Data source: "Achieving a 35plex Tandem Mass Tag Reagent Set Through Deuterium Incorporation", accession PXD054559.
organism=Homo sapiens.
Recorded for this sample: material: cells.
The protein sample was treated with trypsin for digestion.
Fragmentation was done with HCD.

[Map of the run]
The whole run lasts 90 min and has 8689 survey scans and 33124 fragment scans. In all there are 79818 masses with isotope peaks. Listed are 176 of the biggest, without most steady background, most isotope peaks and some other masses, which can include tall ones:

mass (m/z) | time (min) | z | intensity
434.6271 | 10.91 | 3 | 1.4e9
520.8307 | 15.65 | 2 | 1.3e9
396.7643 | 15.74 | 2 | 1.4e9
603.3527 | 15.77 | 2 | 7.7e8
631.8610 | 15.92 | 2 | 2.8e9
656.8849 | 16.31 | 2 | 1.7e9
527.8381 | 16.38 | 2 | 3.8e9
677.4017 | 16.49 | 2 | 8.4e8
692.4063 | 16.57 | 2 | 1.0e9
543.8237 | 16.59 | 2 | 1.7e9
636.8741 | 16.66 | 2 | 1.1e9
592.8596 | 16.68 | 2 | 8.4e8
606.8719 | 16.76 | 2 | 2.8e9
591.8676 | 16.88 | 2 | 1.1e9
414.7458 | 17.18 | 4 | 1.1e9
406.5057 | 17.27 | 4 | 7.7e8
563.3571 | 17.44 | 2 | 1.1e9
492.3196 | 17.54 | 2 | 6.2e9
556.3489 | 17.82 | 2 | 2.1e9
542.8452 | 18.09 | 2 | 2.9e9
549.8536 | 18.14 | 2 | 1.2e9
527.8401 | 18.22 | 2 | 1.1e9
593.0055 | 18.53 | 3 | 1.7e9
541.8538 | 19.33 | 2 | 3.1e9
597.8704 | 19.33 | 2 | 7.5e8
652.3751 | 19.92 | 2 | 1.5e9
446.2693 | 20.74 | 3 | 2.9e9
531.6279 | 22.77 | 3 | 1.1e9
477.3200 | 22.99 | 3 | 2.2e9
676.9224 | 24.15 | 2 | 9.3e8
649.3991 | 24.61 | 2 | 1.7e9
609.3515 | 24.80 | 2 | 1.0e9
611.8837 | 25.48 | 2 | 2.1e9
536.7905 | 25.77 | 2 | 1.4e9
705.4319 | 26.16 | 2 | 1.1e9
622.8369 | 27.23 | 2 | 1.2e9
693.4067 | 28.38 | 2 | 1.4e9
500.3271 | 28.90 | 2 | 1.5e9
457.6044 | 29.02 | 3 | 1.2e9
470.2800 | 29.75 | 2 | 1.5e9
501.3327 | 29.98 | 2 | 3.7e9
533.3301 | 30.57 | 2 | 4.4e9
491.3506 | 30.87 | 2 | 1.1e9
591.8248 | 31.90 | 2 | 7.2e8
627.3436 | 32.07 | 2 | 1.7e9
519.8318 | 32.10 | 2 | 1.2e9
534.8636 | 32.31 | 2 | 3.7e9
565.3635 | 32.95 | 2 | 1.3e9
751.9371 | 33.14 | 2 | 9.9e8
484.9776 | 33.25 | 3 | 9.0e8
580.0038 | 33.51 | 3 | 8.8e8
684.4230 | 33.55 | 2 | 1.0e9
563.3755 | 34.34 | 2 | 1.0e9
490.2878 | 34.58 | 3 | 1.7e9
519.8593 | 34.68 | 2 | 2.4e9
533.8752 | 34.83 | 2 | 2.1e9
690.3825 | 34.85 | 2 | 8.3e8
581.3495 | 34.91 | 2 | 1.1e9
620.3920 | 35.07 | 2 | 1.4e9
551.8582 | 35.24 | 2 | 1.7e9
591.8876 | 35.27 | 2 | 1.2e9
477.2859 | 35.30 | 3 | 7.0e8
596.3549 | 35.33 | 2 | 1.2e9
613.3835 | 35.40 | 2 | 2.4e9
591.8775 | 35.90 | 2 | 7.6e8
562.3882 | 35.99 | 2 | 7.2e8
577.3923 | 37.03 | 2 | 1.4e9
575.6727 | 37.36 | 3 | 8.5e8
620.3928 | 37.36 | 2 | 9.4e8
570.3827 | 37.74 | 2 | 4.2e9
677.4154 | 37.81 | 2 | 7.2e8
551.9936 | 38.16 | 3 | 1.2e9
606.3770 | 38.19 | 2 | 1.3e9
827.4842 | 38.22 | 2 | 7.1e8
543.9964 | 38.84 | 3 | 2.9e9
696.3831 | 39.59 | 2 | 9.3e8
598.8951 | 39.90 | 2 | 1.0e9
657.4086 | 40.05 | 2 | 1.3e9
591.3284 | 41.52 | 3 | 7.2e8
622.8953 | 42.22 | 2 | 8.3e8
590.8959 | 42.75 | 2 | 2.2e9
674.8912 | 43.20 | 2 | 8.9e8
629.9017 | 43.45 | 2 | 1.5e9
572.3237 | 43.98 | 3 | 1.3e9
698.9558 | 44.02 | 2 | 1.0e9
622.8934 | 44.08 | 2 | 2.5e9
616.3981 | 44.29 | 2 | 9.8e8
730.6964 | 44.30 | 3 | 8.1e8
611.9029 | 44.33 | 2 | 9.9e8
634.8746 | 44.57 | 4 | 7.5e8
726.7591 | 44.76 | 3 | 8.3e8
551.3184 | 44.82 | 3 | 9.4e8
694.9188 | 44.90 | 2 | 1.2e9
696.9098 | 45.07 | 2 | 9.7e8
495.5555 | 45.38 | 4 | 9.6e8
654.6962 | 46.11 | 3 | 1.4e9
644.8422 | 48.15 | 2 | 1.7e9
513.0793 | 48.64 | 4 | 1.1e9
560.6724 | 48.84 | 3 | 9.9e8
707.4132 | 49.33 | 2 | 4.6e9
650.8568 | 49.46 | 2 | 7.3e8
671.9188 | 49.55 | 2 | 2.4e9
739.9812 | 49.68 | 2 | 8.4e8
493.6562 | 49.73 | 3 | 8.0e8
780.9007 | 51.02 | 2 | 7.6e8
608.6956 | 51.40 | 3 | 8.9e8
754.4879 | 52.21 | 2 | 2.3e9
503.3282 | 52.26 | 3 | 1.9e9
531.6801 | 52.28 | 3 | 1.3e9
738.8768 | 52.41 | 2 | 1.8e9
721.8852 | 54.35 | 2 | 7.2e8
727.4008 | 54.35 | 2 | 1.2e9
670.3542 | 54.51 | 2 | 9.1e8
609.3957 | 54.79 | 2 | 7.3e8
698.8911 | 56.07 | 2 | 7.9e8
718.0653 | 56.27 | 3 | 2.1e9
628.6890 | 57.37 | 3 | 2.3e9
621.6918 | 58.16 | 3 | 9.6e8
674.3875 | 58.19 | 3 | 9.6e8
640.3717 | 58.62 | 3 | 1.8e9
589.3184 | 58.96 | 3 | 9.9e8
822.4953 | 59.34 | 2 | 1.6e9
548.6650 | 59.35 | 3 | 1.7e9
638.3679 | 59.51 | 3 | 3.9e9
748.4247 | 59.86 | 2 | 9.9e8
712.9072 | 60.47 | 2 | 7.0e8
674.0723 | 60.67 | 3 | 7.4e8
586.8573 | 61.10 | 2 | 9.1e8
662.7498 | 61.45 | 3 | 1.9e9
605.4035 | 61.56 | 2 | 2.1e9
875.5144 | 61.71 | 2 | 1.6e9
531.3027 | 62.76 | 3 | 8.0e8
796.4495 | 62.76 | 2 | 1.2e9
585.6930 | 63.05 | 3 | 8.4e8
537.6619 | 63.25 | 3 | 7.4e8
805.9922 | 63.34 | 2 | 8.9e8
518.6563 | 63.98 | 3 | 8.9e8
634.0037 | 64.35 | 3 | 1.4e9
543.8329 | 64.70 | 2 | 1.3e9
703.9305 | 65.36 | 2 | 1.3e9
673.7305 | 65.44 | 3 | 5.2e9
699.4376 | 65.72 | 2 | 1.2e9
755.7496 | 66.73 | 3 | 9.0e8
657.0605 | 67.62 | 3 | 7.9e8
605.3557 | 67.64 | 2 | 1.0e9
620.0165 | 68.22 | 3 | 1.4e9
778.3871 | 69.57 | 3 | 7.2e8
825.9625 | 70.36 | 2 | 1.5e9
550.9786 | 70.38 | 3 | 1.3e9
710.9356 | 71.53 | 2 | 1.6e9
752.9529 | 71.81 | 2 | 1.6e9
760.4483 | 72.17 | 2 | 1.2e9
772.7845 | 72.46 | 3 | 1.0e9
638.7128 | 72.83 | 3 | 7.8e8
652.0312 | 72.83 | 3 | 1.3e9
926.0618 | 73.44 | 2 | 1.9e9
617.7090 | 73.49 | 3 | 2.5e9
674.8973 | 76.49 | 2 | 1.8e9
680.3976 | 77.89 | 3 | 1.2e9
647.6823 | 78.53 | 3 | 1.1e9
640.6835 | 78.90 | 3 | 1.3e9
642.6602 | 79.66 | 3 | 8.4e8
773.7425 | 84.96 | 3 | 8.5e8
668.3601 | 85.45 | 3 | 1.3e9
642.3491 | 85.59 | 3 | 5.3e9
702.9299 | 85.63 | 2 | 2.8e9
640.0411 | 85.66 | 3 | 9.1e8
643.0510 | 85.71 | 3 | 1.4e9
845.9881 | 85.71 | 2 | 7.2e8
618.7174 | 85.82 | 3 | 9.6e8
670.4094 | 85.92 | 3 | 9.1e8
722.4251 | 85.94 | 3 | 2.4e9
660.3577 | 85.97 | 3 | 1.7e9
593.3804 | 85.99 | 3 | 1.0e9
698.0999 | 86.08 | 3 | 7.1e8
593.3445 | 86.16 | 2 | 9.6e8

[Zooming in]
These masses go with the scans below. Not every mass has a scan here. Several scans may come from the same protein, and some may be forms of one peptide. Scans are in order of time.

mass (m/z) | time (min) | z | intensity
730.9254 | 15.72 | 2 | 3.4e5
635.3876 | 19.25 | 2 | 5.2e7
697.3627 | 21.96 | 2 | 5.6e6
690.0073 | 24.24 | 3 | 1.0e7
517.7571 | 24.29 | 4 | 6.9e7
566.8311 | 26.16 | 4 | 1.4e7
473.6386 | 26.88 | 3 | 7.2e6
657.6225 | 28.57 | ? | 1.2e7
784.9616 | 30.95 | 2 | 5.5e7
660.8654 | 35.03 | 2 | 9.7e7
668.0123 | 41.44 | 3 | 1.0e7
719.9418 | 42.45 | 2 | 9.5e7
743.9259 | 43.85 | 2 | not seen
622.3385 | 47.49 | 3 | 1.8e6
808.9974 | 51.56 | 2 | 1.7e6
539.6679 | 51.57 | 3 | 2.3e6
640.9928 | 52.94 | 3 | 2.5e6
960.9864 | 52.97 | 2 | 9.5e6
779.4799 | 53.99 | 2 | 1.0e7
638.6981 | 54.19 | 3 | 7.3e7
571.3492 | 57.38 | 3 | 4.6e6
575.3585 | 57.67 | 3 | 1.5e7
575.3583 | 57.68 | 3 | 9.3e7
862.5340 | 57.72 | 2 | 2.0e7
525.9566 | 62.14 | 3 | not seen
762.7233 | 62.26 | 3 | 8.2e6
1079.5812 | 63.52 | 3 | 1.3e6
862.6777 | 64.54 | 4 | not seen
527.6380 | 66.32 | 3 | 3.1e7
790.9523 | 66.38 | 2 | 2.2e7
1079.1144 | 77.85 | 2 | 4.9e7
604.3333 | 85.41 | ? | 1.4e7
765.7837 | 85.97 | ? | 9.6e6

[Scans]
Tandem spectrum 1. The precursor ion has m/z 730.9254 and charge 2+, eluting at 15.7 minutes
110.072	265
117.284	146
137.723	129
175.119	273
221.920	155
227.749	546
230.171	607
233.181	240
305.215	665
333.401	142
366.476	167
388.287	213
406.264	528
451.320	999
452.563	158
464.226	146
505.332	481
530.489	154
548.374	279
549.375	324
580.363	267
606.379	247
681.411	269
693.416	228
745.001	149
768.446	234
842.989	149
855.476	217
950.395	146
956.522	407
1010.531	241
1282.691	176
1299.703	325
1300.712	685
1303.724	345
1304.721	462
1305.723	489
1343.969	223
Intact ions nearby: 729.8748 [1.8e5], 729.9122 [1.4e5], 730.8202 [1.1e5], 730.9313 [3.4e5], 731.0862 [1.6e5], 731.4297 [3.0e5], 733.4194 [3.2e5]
Likeliest peptide: [+304.2071]-TVTSSTEK[+304.2071]
Est. probability: 99%
From: Rap guanine nucleotide exchange factor 6 (RAPGEF6, Q8TEU7)
Peak annotations:
y1: 451.320
y2: 580.363
y3: 681.411
y4: 768.446
y5: 855.476
y6: 956.522
b1: 406.264
b2: 505.332
b3: 606.379
b4: 693.416
b7: 1010.531
whole tag: 305.215

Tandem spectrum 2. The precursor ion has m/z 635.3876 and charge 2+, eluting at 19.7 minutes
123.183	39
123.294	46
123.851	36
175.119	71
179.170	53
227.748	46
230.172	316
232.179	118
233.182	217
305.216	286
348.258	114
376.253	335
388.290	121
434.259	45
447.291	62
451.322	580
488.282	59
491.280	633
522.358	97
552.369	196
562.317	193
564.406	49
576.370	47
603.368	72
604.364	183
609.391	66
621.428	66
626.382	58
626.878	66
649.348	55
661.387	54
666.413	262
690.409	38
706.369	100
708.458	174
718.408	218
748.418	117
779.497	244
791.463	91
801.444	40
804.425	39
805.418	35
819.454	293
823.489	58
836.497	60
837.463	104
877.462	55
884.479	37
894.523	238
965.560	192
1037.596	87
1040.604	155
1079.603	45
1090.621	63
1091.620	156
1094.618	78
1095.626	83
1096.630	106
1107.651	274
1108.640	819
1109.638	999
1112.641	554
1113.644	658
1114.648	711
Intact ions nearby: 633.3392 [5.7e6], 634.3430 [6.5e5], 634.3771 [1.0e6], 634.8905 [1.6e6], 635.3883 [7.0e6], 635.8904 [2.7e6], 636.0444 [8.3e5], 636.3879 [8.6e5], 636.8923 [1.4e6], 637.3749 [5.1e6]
Likeliest peptide: [+304.2071]-AADSGLK[+304.2071]
Est. probability: 99%
From: Rap guanine nucleotide exchange factor 6 (RAPGEF6, Q8TEU7)
Peak annotations:
y1: 451.322
y2: 564.406
y3: 621.428
y4: 708.458
y5: 823.489
y6: 894.523
b1: 376.253
b2: 447.291
b3: 562.317
b4: 649.348
b5: 706.369
b6: 819.454
b6-H2O: 801.444
a1: 348.258
a6: 791.463
precursor-H2O^2: 626.382
precursor-NH3^2: 626.878
whole tag: 305.216

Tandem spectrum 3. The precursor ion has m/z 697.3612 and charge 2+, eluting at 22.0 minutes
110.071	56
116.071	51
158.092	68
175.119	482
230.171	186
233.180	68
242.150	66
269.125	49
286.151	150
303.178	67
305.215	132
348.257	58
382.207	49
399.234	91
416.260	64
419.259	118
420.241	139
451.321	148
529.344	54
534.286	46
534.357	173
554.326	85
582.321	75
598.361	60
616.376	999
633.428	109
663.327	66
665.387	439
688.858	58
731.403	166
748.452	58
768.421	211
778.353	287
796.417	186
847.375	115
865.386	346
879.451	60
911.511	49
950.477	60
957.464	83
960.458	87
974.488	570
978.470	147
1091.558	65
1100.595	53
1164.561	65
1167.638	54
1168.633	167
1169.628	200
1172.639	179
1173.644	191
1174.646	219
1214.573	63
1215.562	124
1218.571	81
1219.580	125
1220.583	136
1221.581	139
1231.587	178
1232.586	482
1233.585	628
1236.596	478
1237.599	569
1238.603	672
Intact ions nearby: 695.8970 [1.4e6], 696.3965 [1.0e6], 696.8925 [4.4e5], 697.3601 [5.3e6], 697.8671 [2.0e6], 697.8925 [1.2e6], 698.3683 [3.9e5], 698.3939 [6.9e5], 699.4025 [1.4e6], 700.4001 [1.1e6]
Likeliest peptide: [+304.2071]-DNEDSILQR
Est. probability: 90%
From: Rap guanine nucleotide exchange factor 6 (RAPGEF6, Q8TEU7)
Peak annotations:
y1: 175.119
y2: 303.178
y3: 416.260
y4: 529.344
y5: 616.376
y6: 731.403
y8: 974.488
b1: 420.241
b2: 534.286
b3: 663.327
b4: 778.353
b5: 865.386
b6: 978.470
b7: 1091.558
y1-NH3: 158.092
y2-NH3: 286.151
y3-NH3: 399.234
y5-H2O: 598.361
y8-NH3: 957.464
b5-H2O: 847.375
b6-H2O: 960.458
a6: 950.477
precursor-NH3^2: 688.858
whole tag: 305.215

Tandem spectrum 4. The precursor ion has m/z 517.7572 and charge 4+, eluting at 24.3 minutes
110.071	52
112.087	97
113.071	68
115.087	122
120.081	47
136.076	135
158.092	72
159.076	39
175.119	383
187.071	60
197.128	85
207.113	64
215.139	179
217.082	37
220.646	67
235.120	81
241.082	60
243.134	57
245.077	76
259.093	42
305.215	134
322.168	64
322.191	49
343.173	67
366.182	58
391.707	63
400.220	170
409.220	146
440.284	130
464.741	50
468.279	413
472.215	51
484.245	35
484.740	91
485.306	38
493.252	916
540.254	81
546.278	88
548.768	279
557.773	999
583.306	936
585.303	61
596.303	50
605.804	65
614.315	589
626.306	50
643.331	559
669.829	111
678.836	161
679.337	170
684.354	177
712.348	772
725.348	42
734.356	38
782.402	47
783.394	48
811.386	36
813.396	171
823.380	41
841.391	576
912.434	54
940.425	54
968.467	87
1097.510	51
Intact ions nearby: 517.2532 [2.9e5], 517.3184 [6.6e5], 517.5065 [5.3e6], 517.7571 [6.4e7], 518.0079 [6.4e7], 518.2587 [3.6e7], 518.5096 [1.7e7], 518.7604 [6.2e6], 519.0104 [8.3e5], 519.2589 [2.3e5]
Likeliest peptide: [+304.2071]-YDEELEGERPHSFR
Est. probability: 99%
From: U4/U6.U5 tri-snRNP-associated protein 1 (SART1, O43290)
Peak annotations:
y1: 175.119
y2: 322.191
y3: 409.220
y4: 546.278
y5: 643.331
y5^2: 322.168
y6^2: 400.220
y7^2: 464.741
y8^2: 493.252
y9^2: 557.773
y10^2: 614.315
y11^2: 678.836
b1: 468.279
b2: 583.306
b3: 712.348
b4: 841.391
y1-NH3: 158.092
y5-NH3: 626.306
y6-NH3: 782.402
y6-NH3^2: 391.707
y8-NH3: 968.467
y8-H2O^2: 484.245
y8-NH3^2: 484.740
y9-NH3: 1097.510
y9-H2O^2: 548.768
y10-NH3^2: 605.804
y11-H2O^2: 669.829
y12-H2O^2: 734.356
b4-H2O: 823.380
a1: 440.284
a3: 684.354
a4: 813.396
internal EG-CO: 159.076
internal EG: 187.071
internal EL-CO: 215.139
internal DE-CO: 217.082
internal PH: 235.120
internal EE-H2O: 241.082
internal EL: 243.134
internal DE: 245.077
internal EE: 259.093
internal GER: 343.173
internal EGER: 472.215
Imm-H: 110.071
Imm-R-NH3: 112.087
Imm-F: 120.081
Imm-Y: 136.076
whole tag: 305.215
y11^2+i: 679.337

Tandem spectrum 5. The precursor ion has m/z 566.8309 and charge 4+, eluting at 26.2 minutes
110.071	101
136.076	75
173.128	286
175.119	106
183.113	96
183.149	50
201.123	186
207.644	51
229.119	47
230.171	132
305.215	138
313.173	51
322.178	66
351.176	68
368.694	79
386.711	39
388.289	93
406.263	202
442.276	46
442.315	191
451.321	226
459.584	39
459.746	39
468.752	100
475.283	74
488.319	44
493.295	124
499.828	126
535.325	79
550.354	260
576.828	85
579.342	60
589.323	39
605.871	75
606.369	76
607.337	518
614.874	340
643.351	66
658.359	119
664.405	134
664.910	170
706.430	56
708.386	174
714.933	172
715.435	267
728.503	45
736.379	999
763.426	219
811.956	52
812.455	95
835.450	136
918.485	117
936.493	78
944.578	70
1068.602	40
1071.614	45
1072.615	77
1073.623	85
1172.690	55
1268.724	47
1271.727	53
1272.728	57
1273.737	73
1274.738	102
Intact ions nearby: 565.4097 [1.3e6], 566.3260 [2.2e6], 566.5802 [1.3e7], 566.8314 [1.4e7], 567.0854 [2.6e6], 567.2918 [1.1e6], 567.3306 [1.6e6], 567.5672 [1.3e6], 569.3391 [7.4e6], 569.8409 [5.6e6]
Likeliest peptide: [+304.2071]-TSNEVTVETDK[+304.2071]K[+304.2071] as its M+1 isotope
Est. probability: 99%
From: Protein FAM114A2 (FAM114A2, Q9NRY5)
Peak annotations:
y1: 451.321
y2^2: 442.315
y3^2: 499.828
y4^2: 550.354
y5^2: 614.874
y6^2: 664.405
y7^2: 714.933
b1: 406.263
b2: 493.295
b3: 607.337
b4: 736.379
b5: 835.450
b6: 936.493
y5-H2O^2: 605.871
b2-H2O: 475.283
b3-H2O: 589.323
b6-H2O: 918.485
a3: 579.342
a4: 708.386
internal VT-CO: 173.128
internal VT-H2O: 183.113
internal VT: 201.123
internal EV: 229.119
whole tag: 305.215
y5-H2O^2+i: 606.369
y6^2+i: 664.910
y7^2+i: 715.435

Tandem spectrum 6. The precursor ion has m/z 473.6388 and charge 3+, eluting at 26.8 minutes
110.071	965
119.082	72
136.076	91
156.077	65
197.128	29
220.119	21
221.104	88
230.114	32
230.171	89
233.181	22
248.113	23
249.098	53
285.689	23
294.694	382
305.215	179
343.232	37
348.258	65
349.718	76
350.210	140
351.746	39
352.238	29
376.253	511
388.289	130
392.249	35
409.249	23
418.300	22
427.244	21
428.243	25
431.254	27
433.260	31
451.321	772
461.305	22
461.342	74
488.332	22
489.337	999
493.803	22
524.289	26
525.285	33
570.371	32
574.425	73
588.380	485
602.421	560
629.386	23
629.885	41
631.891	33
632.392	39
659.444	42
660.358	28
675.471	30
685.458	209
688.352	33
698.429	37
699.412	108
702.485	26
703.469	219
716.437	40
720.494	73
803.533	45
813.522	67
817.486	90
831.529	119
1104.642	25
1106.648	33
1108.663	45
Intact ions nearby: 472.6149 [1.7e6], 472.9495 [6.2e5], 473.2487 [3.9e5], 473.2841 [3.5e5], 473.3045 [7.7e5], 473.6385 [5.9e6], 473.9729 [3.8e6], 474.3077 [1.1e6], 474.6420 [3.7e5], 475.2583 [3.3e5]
Likeliest peptide: [+304.2071]-ALLTQHK[+304.2071]
Est. probability: 99%
From: DNA-(apurinic or apyrimidinic site) endonuclease 2 (APEX2, Q9UBZ4)
Peak annotations:
y1: 451.321
y2: 588.380
y2^2: 294.694
y3: 716.437
y4: 817.486
y4^2: 409.249
b1: 376.253
b2: 489.337
b3: 602.421
b4: 703.469
b5: 831.529
y2-H2O: 570.371
y3-H2O: 698.429
y3-NH3: 699.412
y3-NH3^2: 350.210
b4-H2O: 685.458
b5-H2O: 813.522
a1: 348.258
a2: 461.342
a3: 574.425
a4: 675.471
a5: 803.533
internal TQ: 230.114
Imm-H: 110.071
whole tag: 305.215

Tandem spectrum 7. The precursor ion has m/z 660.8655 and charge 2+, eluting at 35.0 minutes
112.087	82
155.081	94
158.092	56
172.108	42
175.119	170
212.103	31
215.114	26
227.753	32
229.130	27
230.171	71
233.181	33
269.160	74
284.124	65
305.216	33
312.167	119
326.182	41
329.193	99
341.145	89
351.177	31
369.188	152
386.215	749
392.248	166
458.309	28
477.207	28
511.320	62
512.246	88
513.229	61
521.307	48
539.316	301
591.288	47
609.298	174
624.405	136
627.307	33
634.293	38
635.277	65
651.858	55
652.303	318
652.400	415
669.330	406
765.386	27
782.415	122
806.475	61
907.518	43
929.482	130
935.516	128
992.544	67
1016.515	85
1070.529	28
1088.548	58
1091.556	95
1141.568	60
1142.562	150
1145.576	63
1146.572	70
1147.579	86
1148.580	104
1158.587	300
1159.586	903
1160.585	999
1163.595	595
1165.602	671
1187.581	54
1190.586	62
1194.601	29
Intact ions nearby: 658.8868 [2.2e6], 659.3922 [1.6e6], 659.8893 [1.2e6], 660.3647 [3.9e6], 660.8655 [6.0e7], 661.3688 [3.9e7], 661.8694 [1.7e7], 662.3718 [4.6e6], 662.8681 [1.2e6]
Likeliest peptide: [+304.2071]-SFLPGEGPGR
Est. probability: 99%
From: SH3 and PX domain-containing protein 2B (SH3PXD2B, A1X283)
Peak annotations:
y1: 175.119
y3: 329.193
y4: 386.215
y7: 669.330
y8: 782.415
y9: 929.482
b1: 392.248
b2: 539.316
b3: 652.400
b5: 806.475
b6: 935.516
b7: 992.544
y1-NH3: 158.092
y2-NH3: 215.114
y3-NH3: 312.167
y4-NH3: 369.188
y7-NH3: 652.303
y8-NH3: 765.386
b2-H2O: 521.307
a2: 511.320
a3: 624.405
a6: 907.518
precursor-H2O^2: 651.858
internal GPG: 212.103
internal PGE: 284.124
internal PGEG: 341.145
Imm-R-NH3: 112.087
whole tag: 305.216

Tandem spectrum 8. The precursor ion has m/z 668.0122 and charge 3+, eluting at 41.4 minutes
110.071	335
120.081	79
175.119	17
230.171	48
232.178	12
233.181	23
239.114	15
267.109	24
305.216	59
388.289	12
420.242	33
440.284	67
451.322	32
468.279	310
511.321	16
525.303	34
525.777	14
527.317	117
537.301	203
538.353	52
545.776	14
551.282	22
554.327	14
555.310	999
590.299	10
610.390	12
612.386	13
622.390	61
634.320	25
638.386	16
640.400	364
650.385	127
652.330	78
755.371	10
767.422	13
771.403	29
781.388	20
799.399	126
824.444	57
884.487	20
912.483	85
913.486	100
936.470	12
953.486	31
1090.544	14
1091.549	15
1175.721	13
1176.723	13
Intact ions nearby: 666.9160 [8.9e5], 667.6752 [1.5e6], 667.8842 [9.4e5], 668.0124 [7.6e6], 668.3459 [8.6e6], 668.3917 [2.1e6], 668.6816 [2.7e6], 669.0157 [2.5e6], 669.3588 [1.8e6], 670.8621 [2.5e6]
Likeliest peptide: [+304.2071]-DMTFLHEGNDSK[+304.2071]
Est. probability: 99%
From: Rap guanine nucleotide exchange factor 6 (RAPGEF6, Q8TEU7)
Peak annotations:
y1: 451.322
y2: 538.353
y4: 767.422
y5: 824.444
y6: 953.486
y7: 1090.544
y7^2: 545.776
b1: 420.242
b2: 551.282
b3: 652.330
b4: 799.399
b5: 912.483
b3-H2O: 634.320
b4-H2O: 781.388
a4: 771.403
a5: 884.487
Imm-H: 110.071
Imm-F: 120.081
whole tag: 305.216
y7+i: 1091.549

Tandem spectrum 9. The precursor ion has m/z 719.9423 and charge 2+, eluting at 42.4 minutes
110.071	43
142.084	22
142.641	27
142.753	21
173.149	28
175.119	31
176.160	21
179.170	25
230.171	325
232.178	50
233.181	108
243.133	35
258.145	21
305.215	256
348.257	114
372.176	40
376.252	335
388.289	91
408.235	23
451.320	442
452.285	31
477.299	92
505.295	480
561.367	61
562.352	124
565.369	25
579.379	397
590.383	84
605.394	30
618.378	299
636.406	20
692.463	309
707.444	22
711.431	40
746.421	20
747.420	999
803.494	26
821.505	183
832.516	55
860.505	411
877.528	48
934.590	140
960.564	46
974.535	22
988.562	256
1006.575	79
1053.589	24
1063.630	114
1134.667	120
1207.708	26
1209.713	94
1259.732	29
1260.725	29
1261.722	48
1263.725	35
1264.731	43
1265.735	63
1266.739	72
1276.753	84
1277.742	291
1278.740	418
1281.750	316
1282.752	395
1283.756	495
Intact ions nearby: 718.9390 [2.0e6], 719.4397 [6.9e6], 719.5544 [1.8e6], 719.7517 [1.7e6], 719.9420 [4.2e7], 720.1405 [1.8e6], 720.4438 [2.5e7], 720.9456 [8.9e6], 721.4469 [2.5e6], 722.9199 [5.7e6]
Likeliest peptide: [+304.2071]-AELEIQK[+304.2071]
Est. probability: 50%
Alternative assignments: [+304.2071]-AELELQK[+304.2071] (50%)
I/L variants: identical fragment masses.
From: U4/U6.U5 tri-snRNP-associated protein 1 (SART1, O43290) (or a close relative)
Peak annotations (first sequence):
y1: 451.320
y2: 579.379
y3: 692.463
y4: 821.505
y5: 934.590
y6: 1063.630
b1: 376.252
b2: 505.295
b3: 618.378
b4: 747.420
b5: 860.505
b6: 988.562
y2-H2O: 561.367
y2-NH3: 562.352
y4-H2O: 803.494
a1: 348.257
a2: 477.299
a3: 590.383
a6: 960.564
precursor-NH3^2: 711.431
internal EL: 243.133
internal ELE: 372.176
whole tag: 305.215

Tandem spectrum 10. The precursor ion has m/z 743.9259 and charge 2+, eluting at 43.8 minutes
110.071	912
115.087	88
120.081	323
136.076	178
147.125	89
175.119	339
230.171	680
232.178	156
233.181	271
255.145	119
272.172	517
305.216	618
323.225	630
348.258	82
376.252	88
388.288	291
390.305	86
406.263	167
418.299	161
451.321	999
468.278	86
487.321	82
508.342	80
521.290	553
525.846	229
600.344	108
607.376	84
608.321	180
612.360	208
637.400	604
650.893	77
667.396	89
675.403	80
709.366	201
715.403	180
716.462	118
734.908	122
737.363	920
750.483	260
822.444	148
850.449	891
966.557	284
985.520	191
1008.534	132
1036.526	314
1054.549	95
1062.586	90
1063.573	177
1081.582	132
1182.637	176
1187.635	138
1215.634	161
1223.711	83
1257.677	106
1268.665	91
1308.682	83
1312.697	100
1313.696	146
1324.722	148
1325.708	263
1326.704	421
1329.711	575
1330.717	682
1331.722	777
Likeliest peptide: [+304.2071]-TDSELWK[+304.2071]
Est. probability: 99%
From: M-phase phosphoprotein 9 (MPHOSPH9, Q99550)
Peak annotations:
y1: 451.321
y2: 637.400
y3: 750.483
y5: 966.557
y6: 1081.582
b1: 406.263
b2: 521.290
b3: 608.321
b4: 737.363
b5: 850.449
b6: 1036.526
y6-H2O: 1063.573
a4: 709.366
a6: 1008.534
whole tag: 305.216

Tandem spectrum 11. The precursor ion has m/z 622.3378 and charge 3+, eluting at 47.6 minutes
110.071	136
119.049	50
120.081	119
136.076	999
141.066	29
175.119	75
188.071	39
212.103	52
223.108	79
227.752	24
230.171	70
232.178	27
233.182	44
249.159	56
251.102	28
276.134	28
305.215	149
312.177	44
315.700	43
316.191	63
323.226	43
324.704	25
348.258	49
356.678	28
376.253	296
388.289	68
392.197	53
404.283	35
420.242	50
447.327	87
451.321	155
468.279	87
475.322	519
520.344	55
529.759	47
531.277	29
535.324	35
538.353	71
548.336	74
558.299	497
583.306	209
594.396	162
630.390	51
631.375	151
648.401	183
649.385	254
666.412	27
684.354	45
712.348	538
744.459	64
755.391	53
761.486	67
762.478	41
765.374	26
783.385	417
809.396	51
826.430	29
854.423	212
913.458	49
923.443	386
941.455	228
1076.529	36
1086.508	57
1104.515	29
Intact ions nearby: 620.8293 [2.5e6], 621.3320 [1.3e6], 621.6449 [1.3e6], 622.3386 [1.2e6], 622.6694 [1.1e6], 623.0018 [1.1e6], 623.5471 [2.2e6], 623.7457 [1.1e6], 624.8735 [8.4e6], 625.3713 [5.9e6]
Likeliest peptide: not identified

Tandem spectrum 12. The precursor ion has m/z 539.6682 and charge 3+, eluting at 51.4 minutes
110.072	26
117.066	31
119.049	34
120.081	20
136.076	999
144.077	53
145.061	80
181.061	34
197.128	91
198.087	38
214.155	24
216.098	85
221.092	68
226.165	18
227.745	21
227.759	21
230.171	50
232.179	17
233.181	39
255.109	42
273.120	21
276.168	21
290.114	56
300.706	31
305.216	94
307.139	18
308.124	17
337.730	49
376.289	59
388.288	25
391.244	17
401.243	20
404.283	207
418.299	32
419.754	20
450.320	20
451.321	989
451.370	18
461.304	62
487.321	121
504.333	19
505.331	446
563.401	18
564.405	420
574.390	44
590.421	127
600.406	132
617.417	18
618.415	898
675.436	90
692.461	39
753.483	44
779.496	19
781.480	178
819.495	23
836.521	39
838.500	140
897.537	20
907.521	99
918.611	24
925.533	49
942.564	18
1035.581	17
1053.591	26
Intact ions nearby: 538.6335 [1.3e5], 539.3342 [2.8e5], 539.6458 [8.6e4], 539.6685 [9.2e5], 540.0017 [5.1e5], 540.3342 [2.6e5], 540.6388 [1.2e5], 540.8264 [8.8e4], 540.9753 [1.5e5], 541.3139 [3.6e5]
Likeliest peptide: [+304.2071]-VTLYGSQIK[+304.2071]
Est. probability: 99%
From: Exportin-6 (XPO6, Q96QU8)
Peak annotations:
y1: 451.321
y1^2: 226.165
y2: 564.405
y3: 692.461
y4: 779.496
y5: 836.521
b1: 404.283
b2: 505.331
b3: 618.415
b4: 781.480
b5: 838.500
b6: 925.533
b7: 1053.591
y3-NH3: 675.436
y5-NH3: 819.495
b2-H2O: 487.321
b3-H2O: 600.406
b6-H2O: 907.521
b7-H2O: 1035.581
a1: 376.289
a3: 590.421
a4: 753.483
a6: 897.537
internal GS-CO: 117.066
internal GS: 145.061
internal SQ-H2O: 198.087
internal SQ: 216.098
internal YG: 221.092
internal GSQ-H2O: 255.109
internal GSQ: 273.120
internal YGS-H2O: 290.114
internal YGS: 308.124
Imm-Y: 136.076
whole tag: 305.216

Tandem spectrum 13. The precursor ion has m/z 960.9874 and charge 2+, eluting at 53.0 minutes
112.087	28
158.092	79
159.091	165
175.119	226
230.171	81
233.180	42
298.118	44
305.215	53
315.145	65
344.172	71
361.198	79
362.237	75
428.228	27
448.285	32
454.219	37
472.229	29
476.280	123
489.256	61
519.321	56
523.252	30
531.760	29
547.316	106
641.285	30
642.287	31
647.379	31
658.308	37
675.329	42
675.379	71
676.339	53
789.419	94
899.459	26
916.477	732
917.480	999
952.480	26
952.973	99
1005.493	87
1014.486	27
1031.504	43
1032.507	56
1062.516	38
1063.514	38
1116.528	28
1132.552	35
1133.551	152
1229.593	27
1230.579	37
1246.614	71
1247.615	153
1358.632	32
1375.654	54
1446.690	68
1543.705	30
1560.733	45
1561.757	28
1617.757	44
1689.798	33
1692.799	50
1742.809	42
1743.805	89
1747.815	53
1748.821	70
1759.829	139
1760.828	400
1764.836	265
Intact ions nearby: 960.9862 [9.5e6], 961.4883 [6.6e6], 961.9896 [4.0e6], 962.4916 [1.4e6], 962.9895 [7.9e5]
Likeliest peptide: [+304.2071]-GNAQNTDGAIWQWR
Est. probability: 99%
From: E3 ubiquitin-protein ligase TRIP12 (TRIP12, Q14669)
Peak annotations:
y1: 175.119
y2: 361.198
y3: 489.256
y4: 675.329
y7: 916.477
y8: 1031.504
y9: 1132.552
b1: 362.237
b2: 476.280
b3: 547.316
b4: 675.379
b5: 789.419
b7: 1005.493
b8: 1062.516
b9: 1133.551
y1-NH3: 158.092
y2-NH3: 344.172
y3-NH3: 472.229
y4-NH3: 658.308
y7-NH3: 899.459
y8-NH3: 1014.486
b9-NH3: 1116.528
b10-NH3: 1229.593
a2: 448.285
a3: 519.321
a4: 647.379
precursor-NH3^2: 952.480
internal WQ: 315.145
internal IWQ: 428.228
Imm-R-NH3: 112.087
Imm-W: 159.091
whole tag: 305.215
b8+i: 1063.514

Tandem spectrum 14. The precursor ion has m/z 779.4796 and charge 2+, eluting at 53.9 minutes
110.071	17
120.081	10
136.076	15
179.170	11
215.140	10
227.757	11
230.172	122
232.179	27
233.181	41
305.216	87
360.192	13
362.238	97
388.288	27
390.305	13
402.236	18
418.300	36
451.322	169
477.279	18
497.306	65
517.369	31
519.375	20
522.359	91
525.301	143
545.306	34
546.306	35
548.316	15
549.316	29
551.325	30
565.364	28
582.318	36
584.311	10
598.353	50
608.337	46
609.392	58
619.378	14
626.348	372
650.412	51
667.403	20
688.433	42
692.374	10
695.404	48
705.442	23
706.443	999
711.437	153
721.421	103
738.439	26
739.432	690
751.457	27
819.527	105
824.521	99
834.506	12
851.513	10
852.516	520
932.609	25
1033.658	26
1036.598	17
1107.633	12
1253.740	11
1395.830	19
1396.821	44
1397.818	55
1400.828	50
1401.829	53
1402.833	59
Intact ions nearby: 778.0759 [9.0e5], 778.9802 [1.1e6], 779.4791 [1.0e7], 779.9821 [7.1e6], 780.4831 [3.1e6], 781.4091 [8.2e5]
Likeliest peptide: [+304.2071]-GYTLIPSAK[+304.2071]
Est. probability: 99%
From: Rap guanine nucleotide exchange factor 6 (RAPGEF6, Q8TEU7)
Peak annotations:
y1: 451.322
y2: 522.359
y3: 609.392
y4: 706.443
y5: 819.527
y6: 932.609
y7: 1033.658
b1: 362.238
b2: 525.301
b3: 626.348
b4: 739.432
b5: 852.516
b7: 1036.598
b8: 1107.633
y4-H2O: 688.433
b3-H2O: 608.337
b4-H2O: 721.421
b5-H2O: 834.506
a2: 497.306
a3: 598.353
a4: 711.437
a5: 824.521
internal TL: 215.140
Imm-Y: 136.076
whole tag: 305.216

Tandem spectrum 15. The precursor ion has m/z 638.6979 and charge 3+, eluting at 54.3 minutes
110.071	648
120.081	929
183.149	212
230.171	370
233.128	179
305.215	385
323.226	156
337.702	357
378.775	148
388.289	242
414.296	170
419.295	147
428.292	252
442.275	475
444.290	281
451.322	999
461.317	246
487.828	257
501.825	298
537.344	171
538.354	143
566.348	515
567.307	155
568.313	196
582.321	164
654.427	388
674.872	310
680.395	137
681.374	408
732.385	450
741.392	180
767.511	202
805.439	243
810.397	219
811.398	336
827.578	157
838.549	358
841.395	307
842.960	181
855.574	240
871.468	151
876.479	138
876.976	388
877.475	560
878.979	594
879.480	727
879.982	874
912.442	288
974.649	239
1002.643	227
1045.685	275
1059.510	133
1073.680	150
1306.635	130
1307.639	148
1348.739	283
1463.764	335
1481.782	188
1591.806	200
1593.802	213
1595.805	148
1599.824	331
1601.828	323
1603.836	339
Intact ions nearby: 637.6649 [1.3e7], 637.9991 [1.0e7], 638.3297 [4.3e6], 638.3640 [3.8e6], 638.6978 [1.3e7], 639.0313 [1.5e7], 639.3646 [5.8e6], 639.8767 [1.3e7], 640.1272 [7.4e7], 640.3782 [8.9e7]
Likeliest peptide: [+304.2071]-RPLLAFAC[+57.0215]DDK[+304.2071]
Est. probability: 99%
From: THO complex subunit 3 (THOC3, Q96J01)
Peak annotations:
y1: 451.322
y2: 566.348
y3: 681.374
y5: 912.442
y6: 1059.510
b1: 461.317
b5: 855.574
b5^2: 428.292
b6: 1002.643
b6^2: 501.825
b7: 1073.680
b7^2: 537.344
b9: 1348.739
b9^2: 674.872
b10: 1463.764
b10^2: 732.385
b3-NH3: 654.427
b4-NH3: 767.511
b5-NH3: 838.549
a5: 827.578
a6: 974.649
a7: 1045.685
Imm-F: 120.081
whole tag: 305.215

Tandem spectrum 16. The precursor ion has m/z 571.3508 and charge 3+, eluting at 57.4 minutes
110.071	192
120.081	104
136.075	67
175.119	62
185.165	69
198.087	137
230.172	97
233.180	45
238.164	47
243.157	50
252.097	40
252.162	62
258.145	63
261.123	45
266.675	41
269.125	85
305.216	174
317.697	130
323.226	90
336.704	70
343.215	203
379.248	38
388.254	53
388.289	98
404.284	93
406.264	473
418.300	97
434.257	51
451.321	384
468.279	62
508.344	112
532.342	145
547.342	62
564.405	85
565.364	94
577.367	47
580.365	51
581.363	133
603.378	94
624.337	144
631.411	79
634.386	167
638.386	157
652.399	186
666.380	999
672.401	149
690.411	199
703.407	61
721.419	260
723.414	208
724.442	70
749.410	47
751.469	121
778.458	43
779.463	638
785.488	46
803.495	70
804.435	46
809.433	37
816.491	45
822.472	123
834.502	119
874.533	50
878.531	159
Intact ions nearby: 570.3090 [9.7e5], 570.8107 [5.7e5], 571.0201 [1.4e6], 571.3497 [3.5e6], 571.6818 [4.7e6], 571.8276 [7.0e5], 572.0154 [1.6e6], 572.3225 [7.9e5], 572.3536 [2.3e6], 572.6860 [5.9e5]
Likeliest peptide: [+304.2071]-TPYIVLSGS[-18.0106]GK[+304.2071]
Est. probability: 65%
Alternative assignments: [+304.2071]-TPYIVLS[-18.0106]GSGK[+304.2071] (25%)
The site of the modification is ambiguous.
From: U4/U6.U5 tri-snRNP-associated protein 1 (SART1, O43290)
Peak annotations (first sequence):
y1: 451.321
y2: 508.344
y3: 577.367
y4: 634.386
y4^2: 317.697
y5: 721.419
y6: 834.502
b1: 406.264
b3: 666.380
b4: 779.463
b5: 878.531
y5-H2O: 703.407
y6-H2O: 816.491
a3: 638.386
a4: 751.469
internal LSG: 258.145
internal PY: 261.123
Imm-Y: 136.075
whole tag: 305.216

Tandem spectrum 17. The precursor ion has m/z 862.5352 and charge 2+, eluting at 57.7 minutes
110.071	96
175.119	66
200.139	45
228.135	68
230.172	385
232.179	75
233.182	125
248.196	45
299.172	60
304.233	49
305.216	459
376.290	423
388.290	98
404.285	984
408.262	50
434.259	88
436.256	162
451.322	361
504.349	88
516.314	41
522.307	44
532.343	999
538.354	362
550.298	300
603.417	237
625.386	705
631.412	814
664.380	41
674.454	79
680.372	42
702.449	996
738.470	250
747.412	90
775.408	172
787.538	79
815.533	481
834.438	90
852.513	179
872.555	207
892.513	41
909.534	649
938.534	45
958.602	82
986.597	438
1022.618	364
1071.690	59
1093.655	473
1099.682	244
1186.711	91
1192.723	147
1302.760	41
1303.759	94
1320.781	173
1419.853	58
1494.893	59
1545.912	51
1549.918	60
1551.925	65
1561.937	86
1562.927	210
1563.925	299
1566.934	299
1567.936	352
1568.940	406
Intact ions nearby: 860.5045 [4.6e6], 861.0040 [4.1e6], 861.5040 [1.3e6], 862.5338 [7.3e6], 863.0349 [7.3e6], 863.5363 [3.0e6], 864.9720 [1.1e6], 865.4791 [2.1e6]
Likeliest peptide: [+304.2071]-VQVALGNISSK[+304.2071]
Est. probability: 99%
From: Dynactin subunit 3 (DCTN3, O75935)
Peak annotations:
y1: 451.322
y2: 538.354
y3: 625.386
y4: 738.470
y5: 852.513
y6: 909.534
y7: 1022.618
y8: 1093.655
y9: 1192.723
y10: 1320.781
b1: 404.285
b2: 532.343
b3: 631.412
b4: 702.449
b5: 815.533
b6: 872.555
b7: 986.597
b8: 1099.682
b9: 1186.711
y6-NH3: 892.513
y10-NH3: 1303.759
a1: 376.290
a2: 504.349
a3: 603.417
a4: 674.454
a5: 787.538
a7: 958.602
a8: 1071.690
internal QV-CO: 200.139
internal QV: 228.135
internal QVA: 299.172
whole tag: 305.216

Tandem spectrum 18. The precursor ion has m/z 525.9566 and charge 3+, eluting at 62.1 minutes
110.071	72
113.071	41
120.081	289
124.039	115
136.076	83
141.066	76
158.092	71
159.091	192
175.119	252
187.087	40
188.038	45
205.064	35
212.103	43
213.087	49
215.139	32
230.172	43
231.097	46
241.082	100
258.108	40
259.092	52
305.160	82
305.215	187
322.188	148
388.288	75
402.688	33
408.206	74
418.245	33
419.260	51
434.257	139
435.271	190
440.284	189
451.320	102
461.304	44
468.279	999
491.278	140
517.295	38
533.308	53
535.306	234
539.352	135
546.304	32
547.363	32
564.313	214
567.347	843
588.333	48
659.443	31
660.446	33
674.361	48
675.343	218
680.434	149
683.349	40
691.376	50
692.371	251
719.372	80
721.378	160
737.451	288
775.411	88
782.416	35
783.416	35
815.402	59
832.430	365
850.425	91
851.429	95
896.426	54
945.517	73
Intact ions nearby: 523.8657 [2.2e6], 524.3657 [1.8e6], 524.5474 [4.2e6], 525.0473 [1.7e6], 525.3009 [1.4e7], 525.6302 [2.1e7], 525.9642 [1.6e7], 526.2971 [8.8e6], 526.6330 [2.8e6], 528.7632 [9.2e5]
Likeliest peptide: [+304.2071]-YVLGM[+15.9949]QELFR
Est. probability: 99%
From: THO complex subunit 3 (THOC3, Q96J01)
Peak annotations:
y1: 175.119
y2: 322.188
y3: 435.271
y4: 564.313
y5: 692.371
y7: 896.426
b1: 468.279
b2: 567.347
b3: 680.434
b4: 737.451
y1-NH3: 158.092
y2-NH3: 305.160
y3-NH3: 418.245
y4-H2O: 546.304
y5-H2O: 674.361
y5-NH3: 675.343
y6-CH4SO: 775.411
y7-CH4SO: 832.430
y8-CH4SO: 945.517
a1: 440.284
a2: 539.352
internal GM[+15.9949]: 205.064
internal QE: 258.108
Imm-F: 120.081
Imm-Y: 136.076
whole tag: 305.215

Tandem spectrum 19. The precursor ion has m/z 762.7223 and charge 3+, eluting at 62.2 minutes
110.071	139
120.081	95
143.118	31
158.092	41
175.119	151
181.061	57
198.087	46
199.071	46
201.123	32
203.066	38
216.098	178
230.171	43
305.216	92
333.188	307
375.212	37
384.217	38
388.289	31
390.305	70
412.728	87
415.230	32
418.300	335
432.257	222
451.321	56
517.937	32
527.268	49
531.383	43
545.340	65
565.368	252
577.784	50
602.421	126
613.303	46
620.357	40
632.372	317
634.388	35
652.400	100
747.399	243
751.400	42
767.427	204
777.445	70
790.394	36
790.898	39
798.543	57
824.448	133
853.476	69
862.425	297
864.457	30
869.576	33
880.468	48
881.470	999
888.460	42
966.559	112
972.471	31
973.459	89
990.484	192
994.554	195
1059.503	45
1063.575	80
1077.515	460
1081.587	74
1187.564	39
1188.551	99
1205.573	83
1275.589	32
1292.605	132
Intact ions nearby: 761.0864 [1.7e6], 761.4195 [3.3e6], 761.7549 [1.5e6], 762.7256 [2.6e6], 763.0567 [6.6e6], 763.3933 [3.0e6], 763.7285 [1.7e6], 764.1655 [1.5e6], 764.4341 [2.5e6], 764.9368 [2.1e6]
Likeliest peptide: [+304.2071]-LFSDGGLSQSQDDSIVGTR
Est. probability: 99%
From: Rap guanine nucleotide exchange factor 6 (RAPGEF6, Q8TEU7)
Peak annotations:
y1: 175.119
y3: 333.188
y4: 432.257
y5: 545.340
y6: 632.372
y7: 747.399
y8: 862.425
y9: 990.484
y10: 1077.515
y11: 1205.573
y12: 1292.605
b1: 418.300
b2: 565.368
b3: 652.400
b4: 767.427
b5: 824.448
b6: 881.470
b7: 994.554
b8: 1081.587
y1-NH3: 158.092
y4-NH3: 415.230
y9-H2O: 972.471
y9-NH3: 973.459
y10-H2O: 1059.503
y11-H2O: 1187.564
y11-NH3: 1188.551
y12-NH3: 1275.589
b3-H2O: 634.388
b8-H2O: 1063.575
a1: 390.305
a6: 853.476
a7: 966.559
internal SQ-H2O: 198.087
internal LS: 201.123
internal SD: 203.066
internal SQ: 216.098
Imm-F: 120.081
whole tag: 305.216

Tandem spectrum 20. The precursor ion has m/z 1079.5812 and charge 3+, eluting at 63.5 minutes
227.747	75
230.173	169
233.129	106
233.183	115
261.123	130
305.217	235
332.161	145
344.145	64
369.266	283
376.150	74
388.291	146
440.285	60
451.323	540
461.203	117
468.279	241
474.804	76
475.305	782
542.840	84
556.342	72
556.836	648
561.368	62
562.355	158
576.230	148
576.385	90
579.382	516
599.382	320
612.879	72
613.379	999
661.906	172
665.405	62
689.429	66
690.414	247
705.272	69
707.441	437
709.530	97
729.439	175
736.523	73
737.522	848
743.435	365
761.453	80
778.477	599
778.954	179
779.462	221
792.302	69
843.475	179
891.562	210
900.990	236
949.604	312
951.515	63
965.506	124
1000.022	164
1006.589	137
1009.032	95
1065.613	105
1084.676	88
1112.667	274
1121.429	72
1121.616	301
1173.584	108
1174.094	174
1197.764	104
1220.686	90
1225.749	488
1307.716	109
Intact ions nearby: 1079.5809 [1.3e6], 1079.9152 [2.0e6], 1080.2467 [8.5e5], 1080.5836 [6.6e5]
Likeliest peptide: [+304.2071]-K[+304.2071]PDYLPYAEDESVDDLAQQK[+304.2071]
Est. probability: 99%
From: U4/U6.U5 tri-snRNP-associated protein 1 (SART1, O43290)
Peak annotations:
y1: 451.323
y2: 579.382
y3: 707.441
y4: 778.477
y5: 891.562
y6: 1006.589
y7: 1121.616
y8: 1220.686
y9: 1307.716
b1: 737.522
b1^2: 369.266
b3: 949.604
b3^2: 475.305
b4: 1112.667
b4^2: 556.836
b5: 1225.749
b5^2: 613.379
b6^2: 661.906
b7^2: 743.435
b8^2: 778.954
b9^2: 843.475
b10^2: 900.990
b11^2: 965.506
b12^2: 1009.032
b15^2: 1173.584
y2-H2O: 561.368
y2-NH3: 562.355
y3-H2O: 689.429
y3-NH3: 690.414
y4-NH3: 761.453
b12-H2O^2: 1000.022
a1: 709.530
a4: 1084.676
internal PY-CO: 233.129
internal PY: 261.123
internal PYA: 332.161
internal DDL: 344.145
internal PDY: 376.150
internal PYAE: 461.203
internal PYAED: 576.230
internal PYAEDE: 705.272
whole tag: 305.217
b8^2+i: 779.462
b15^2+i: 1174.094

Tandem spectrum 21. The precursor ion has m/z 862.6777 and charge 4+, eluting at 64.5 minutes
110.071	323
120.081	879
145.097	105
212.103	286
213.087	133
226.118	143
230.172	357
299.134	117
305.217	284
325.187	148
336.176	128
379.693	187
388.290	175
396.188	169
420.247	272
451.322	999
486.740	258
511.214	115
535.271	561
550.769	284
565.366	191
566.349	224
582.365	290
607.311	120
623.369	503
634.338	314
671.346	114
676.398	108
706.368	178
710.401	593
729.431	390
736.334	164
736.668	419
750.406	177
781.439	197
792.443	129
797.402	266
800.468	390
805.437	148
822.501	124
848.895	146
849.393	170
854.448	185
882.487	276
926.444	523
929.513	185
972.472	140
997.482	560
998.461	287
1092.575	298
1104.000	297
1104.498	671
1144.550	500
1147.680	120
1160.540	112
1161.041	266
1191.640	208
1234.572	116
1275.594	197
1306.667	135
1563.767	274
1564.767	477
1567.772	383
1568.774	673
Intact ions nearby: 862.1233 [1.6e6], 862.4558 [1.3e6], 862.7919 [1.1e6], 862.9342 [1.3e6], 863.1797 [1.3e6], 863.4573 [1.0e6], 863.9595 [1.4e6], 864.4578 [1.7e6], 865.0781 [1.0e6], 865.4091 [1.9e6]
Likeliest peptide: [+304.2071]-GHGDSVDQLC[+57.0215]WHPSNPDLFVTASGDK[+304.2071]
Est. probability: 99%
From: THO complex subunit 3 (THOC3, Q96J01)
Peak annotations:
y1: 451.322
y2: 566.349
y3: 623.369
y4: 710.401
y5: 781.439
y6: 882.487
b4: 671.346
b4^2: 336.176
b5^2: 379.693
b7: 972.472
b7^2: 486.740
b8^2: 550.769
b9^2: 607.311
b12^2: 848.895
b17^2: 1104.000
b17^3: 736.334
b18^2: 1160.540
internal PSN: 299.134
internal PSNP: 396.188
internal PSNPD: 511.214
Imm-H: 110.071
Imm-F: 120.081
whole tag: 305.217
b17^3+i: 736.668
b12^2+i: 849.393
b17^2+i: 1104.498
b18^2+i: 1161.041

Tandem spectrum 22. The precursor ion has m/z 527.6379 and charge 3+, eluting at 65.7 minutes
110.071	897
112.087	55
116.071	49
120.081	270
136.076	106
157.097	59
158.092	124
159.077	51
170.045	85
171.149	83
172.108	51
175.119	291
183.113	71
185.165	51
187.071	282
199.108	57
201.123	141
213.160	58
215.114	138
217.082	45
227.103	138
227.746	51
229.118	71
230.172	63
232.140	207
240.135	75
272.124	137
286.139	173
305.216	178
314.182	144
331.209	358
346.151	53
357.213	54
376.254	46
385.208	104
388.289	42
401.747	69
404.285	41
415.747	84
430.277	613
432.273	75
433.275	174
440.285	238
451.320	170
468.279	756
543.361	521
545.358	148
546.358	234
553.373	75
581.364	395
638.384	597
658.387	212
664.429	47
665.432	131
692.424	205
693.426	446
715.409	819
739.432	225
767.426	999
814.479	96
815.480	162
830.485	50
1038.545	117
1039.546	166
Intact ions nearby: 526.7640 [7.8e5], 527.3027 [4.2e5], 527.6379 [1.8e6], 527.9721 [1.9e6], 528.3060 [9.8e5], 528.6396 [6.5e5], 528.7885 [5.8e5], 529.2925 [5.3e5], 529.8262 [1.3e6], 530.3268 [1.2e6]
Likeliest peptide: [+304.2071]-YIGEVGDIVVGR
Est. probability: 99%
From: Exosome complex component RRP4 (EXOSC2, Q13868)
Peak annotations:
y1: 175.119
y2: 232.140
y3: 331.209
y4: 430.277
y5: 543.361
y6: 658.387
y7: 715.409
y8: 814.479
b1: 468.279
b2: 581.364
b3: 638.384
b4: 767.426
b7: 1038.545
y1-NH3: 158.092
y2-NH3: 215.114
y3-NH3: 314.182
a1: 440.285
a2: 553.373
a4: 739.432
internal VG: 157.097
internal GE-CO: 159.077
internal IV-CO: 185.165
internal GE: 187.071
internal EV-CO: 201.123
internal IV: 213.160
internal EV: 229.118
internal VGD: 272.124
internal GEV: 286.139
internal VGDI: 385.208
Imm-R-NH3: 112.087
Imm-Y: 136.076
whole tag: 305.216

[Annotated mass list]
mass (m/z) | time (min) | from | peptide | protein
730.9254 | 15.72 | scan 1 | [+304.2071]-TVTSSTEK[+304.2071] | RAPGEF6
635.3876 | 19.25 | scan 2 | [+304.2071]-AADSGLK[+304.2071] | RAPGEF6
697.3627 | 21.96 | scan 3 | [+304.2071]-DNEDSILQR | RAPGEF6
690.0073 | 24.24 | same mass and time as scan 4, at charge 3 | [+304.2071]-YDEELEGERPHSFR | SART1
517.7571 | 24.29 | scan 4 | [+304.2071]-YDEELEGERPHSFR | SART1
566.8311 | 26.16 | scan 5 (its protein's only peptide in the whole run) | [+304.2071]-TSNEVTVETDK[+304.2071]K[+304.2071] as its M+1 isotope | FAM114A2 (rests on one peptide)
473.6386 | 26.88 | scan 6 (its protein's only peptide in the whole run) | [+304.2071]-ALLTQHK[+304.2071] | APEX2 (rests on one peptide)
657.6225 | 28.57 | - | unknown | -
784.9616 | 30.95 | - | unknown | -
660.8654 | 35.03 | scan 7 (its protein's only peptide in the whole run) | [+304.2071]-SFLPGEGPGR | SH3PXD2B (rests on one peptide)
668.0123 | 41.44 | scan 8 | [+304.2071]-DMTFLHEGNDSK[+304.2071] | RAPGEF6
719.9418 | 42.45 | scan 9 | [+304.2071]-AELEIQK[+304.2071] (I or L uncertain) | SART1 (or a close relative)
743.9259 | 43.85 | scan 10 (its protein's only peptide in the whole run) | [+304.2071]-TDSELWK[+304.2071] | MPHOSPH9 (rests on one peptide)
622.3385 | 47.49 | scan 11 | unknown | -
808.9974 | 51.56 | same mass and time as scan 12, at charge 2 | [+304.2071]-VTLYGSQIK[+304.2071] | XPO6
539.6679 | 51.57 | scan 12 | [+304.2071]-VTLYGSQIK[+304.2071] | XPO6
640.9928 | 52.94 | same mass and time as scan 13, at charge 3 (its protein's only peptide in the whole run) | [+304.2071]-GNAQNTDGAIWQWR | TRIP12 (rests on one peptide)
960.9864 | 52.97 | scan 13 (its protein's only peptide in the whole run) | [+304.2071]-GNAQNTDGAIWQWR | TRIP12 (rests on one peptide)
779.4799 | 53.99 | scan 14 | [+304.2071]-GYTLIPSAK[+304.2071] | RAPGEF6
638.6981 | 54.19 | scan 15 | [+304.2071]-RPLLAFAC[+57.0215]DDK[+304.2071] | THOC3
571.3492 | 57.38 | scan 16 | [+304.2071]-TPYIVLSGS[-18.0106]GK[+304.2071] (site uncertain) | SART1
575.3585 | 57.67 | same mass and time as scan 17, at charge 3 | [+304.2071]-VQVALGNISSK[+304.2071] | DCTN3
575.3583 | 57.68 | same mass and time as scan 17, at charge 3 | [+304.2071]-VQVALGNISSK[+304.2071] | DCTN3
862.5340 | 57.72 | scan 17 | [+304.2071]-VQVALGNISSK[+304.2071] | DCTN3
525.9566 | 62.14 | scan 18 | [+304.2071]-YVLGM[+15.9949]QELFR | THOC3
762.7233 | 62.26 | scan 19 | [+304.2071]-LFSDGGLSQSQDDSIVGTR | RAPGEF6
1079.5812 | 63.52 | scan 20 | [+304.2071]-K[+304.2071]PDYLPYAEDESVDDLAQQK[+304.2071] | SART1
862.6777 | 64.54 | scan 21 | [+304.2071]-GHGDSVDQLC[+57.0215]WHPSNPDLFVTASGDK[+304.2071] | THOC3
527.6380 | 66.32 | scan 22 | [+304.2071]-YIGEVGDIVVGR | EXOSC2
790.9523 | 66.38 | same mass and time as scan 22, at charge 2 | [+304.2071]-YIGEVGDIVVGR | EXOSC2
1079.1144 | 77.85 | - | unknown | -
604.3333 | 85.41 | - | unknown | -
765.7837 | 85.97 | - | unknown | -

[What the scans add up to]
- Scans 1, 2, 3, 8, 14 and 19: 6 peptides of Rap guanine nucleotide exchange factor 6 (RAPGEF6, Q8TEU7). These scans cover residues 123-131, 567-573, 692-710, 1019-1030, 1249-1257 and 1478-1485 of its 1601 residues.
- Scans 4, 9, 16 and 20: 4 peptides of U4/U6.U5 tri-snRNP-associated protein 1 (SART1, O43290). These scans cover residues 310-329, 337-350, 495-501 and 781-791 of its 800 residues. 1 of the peptides could also come from a close relative.
- Scans 15, 18 and 21: 3 peptides of THO complex subunit 3 (THOC3, Q96J01). These scans cover residues 34-43, 97-122 and 319-329 of its 351 residues.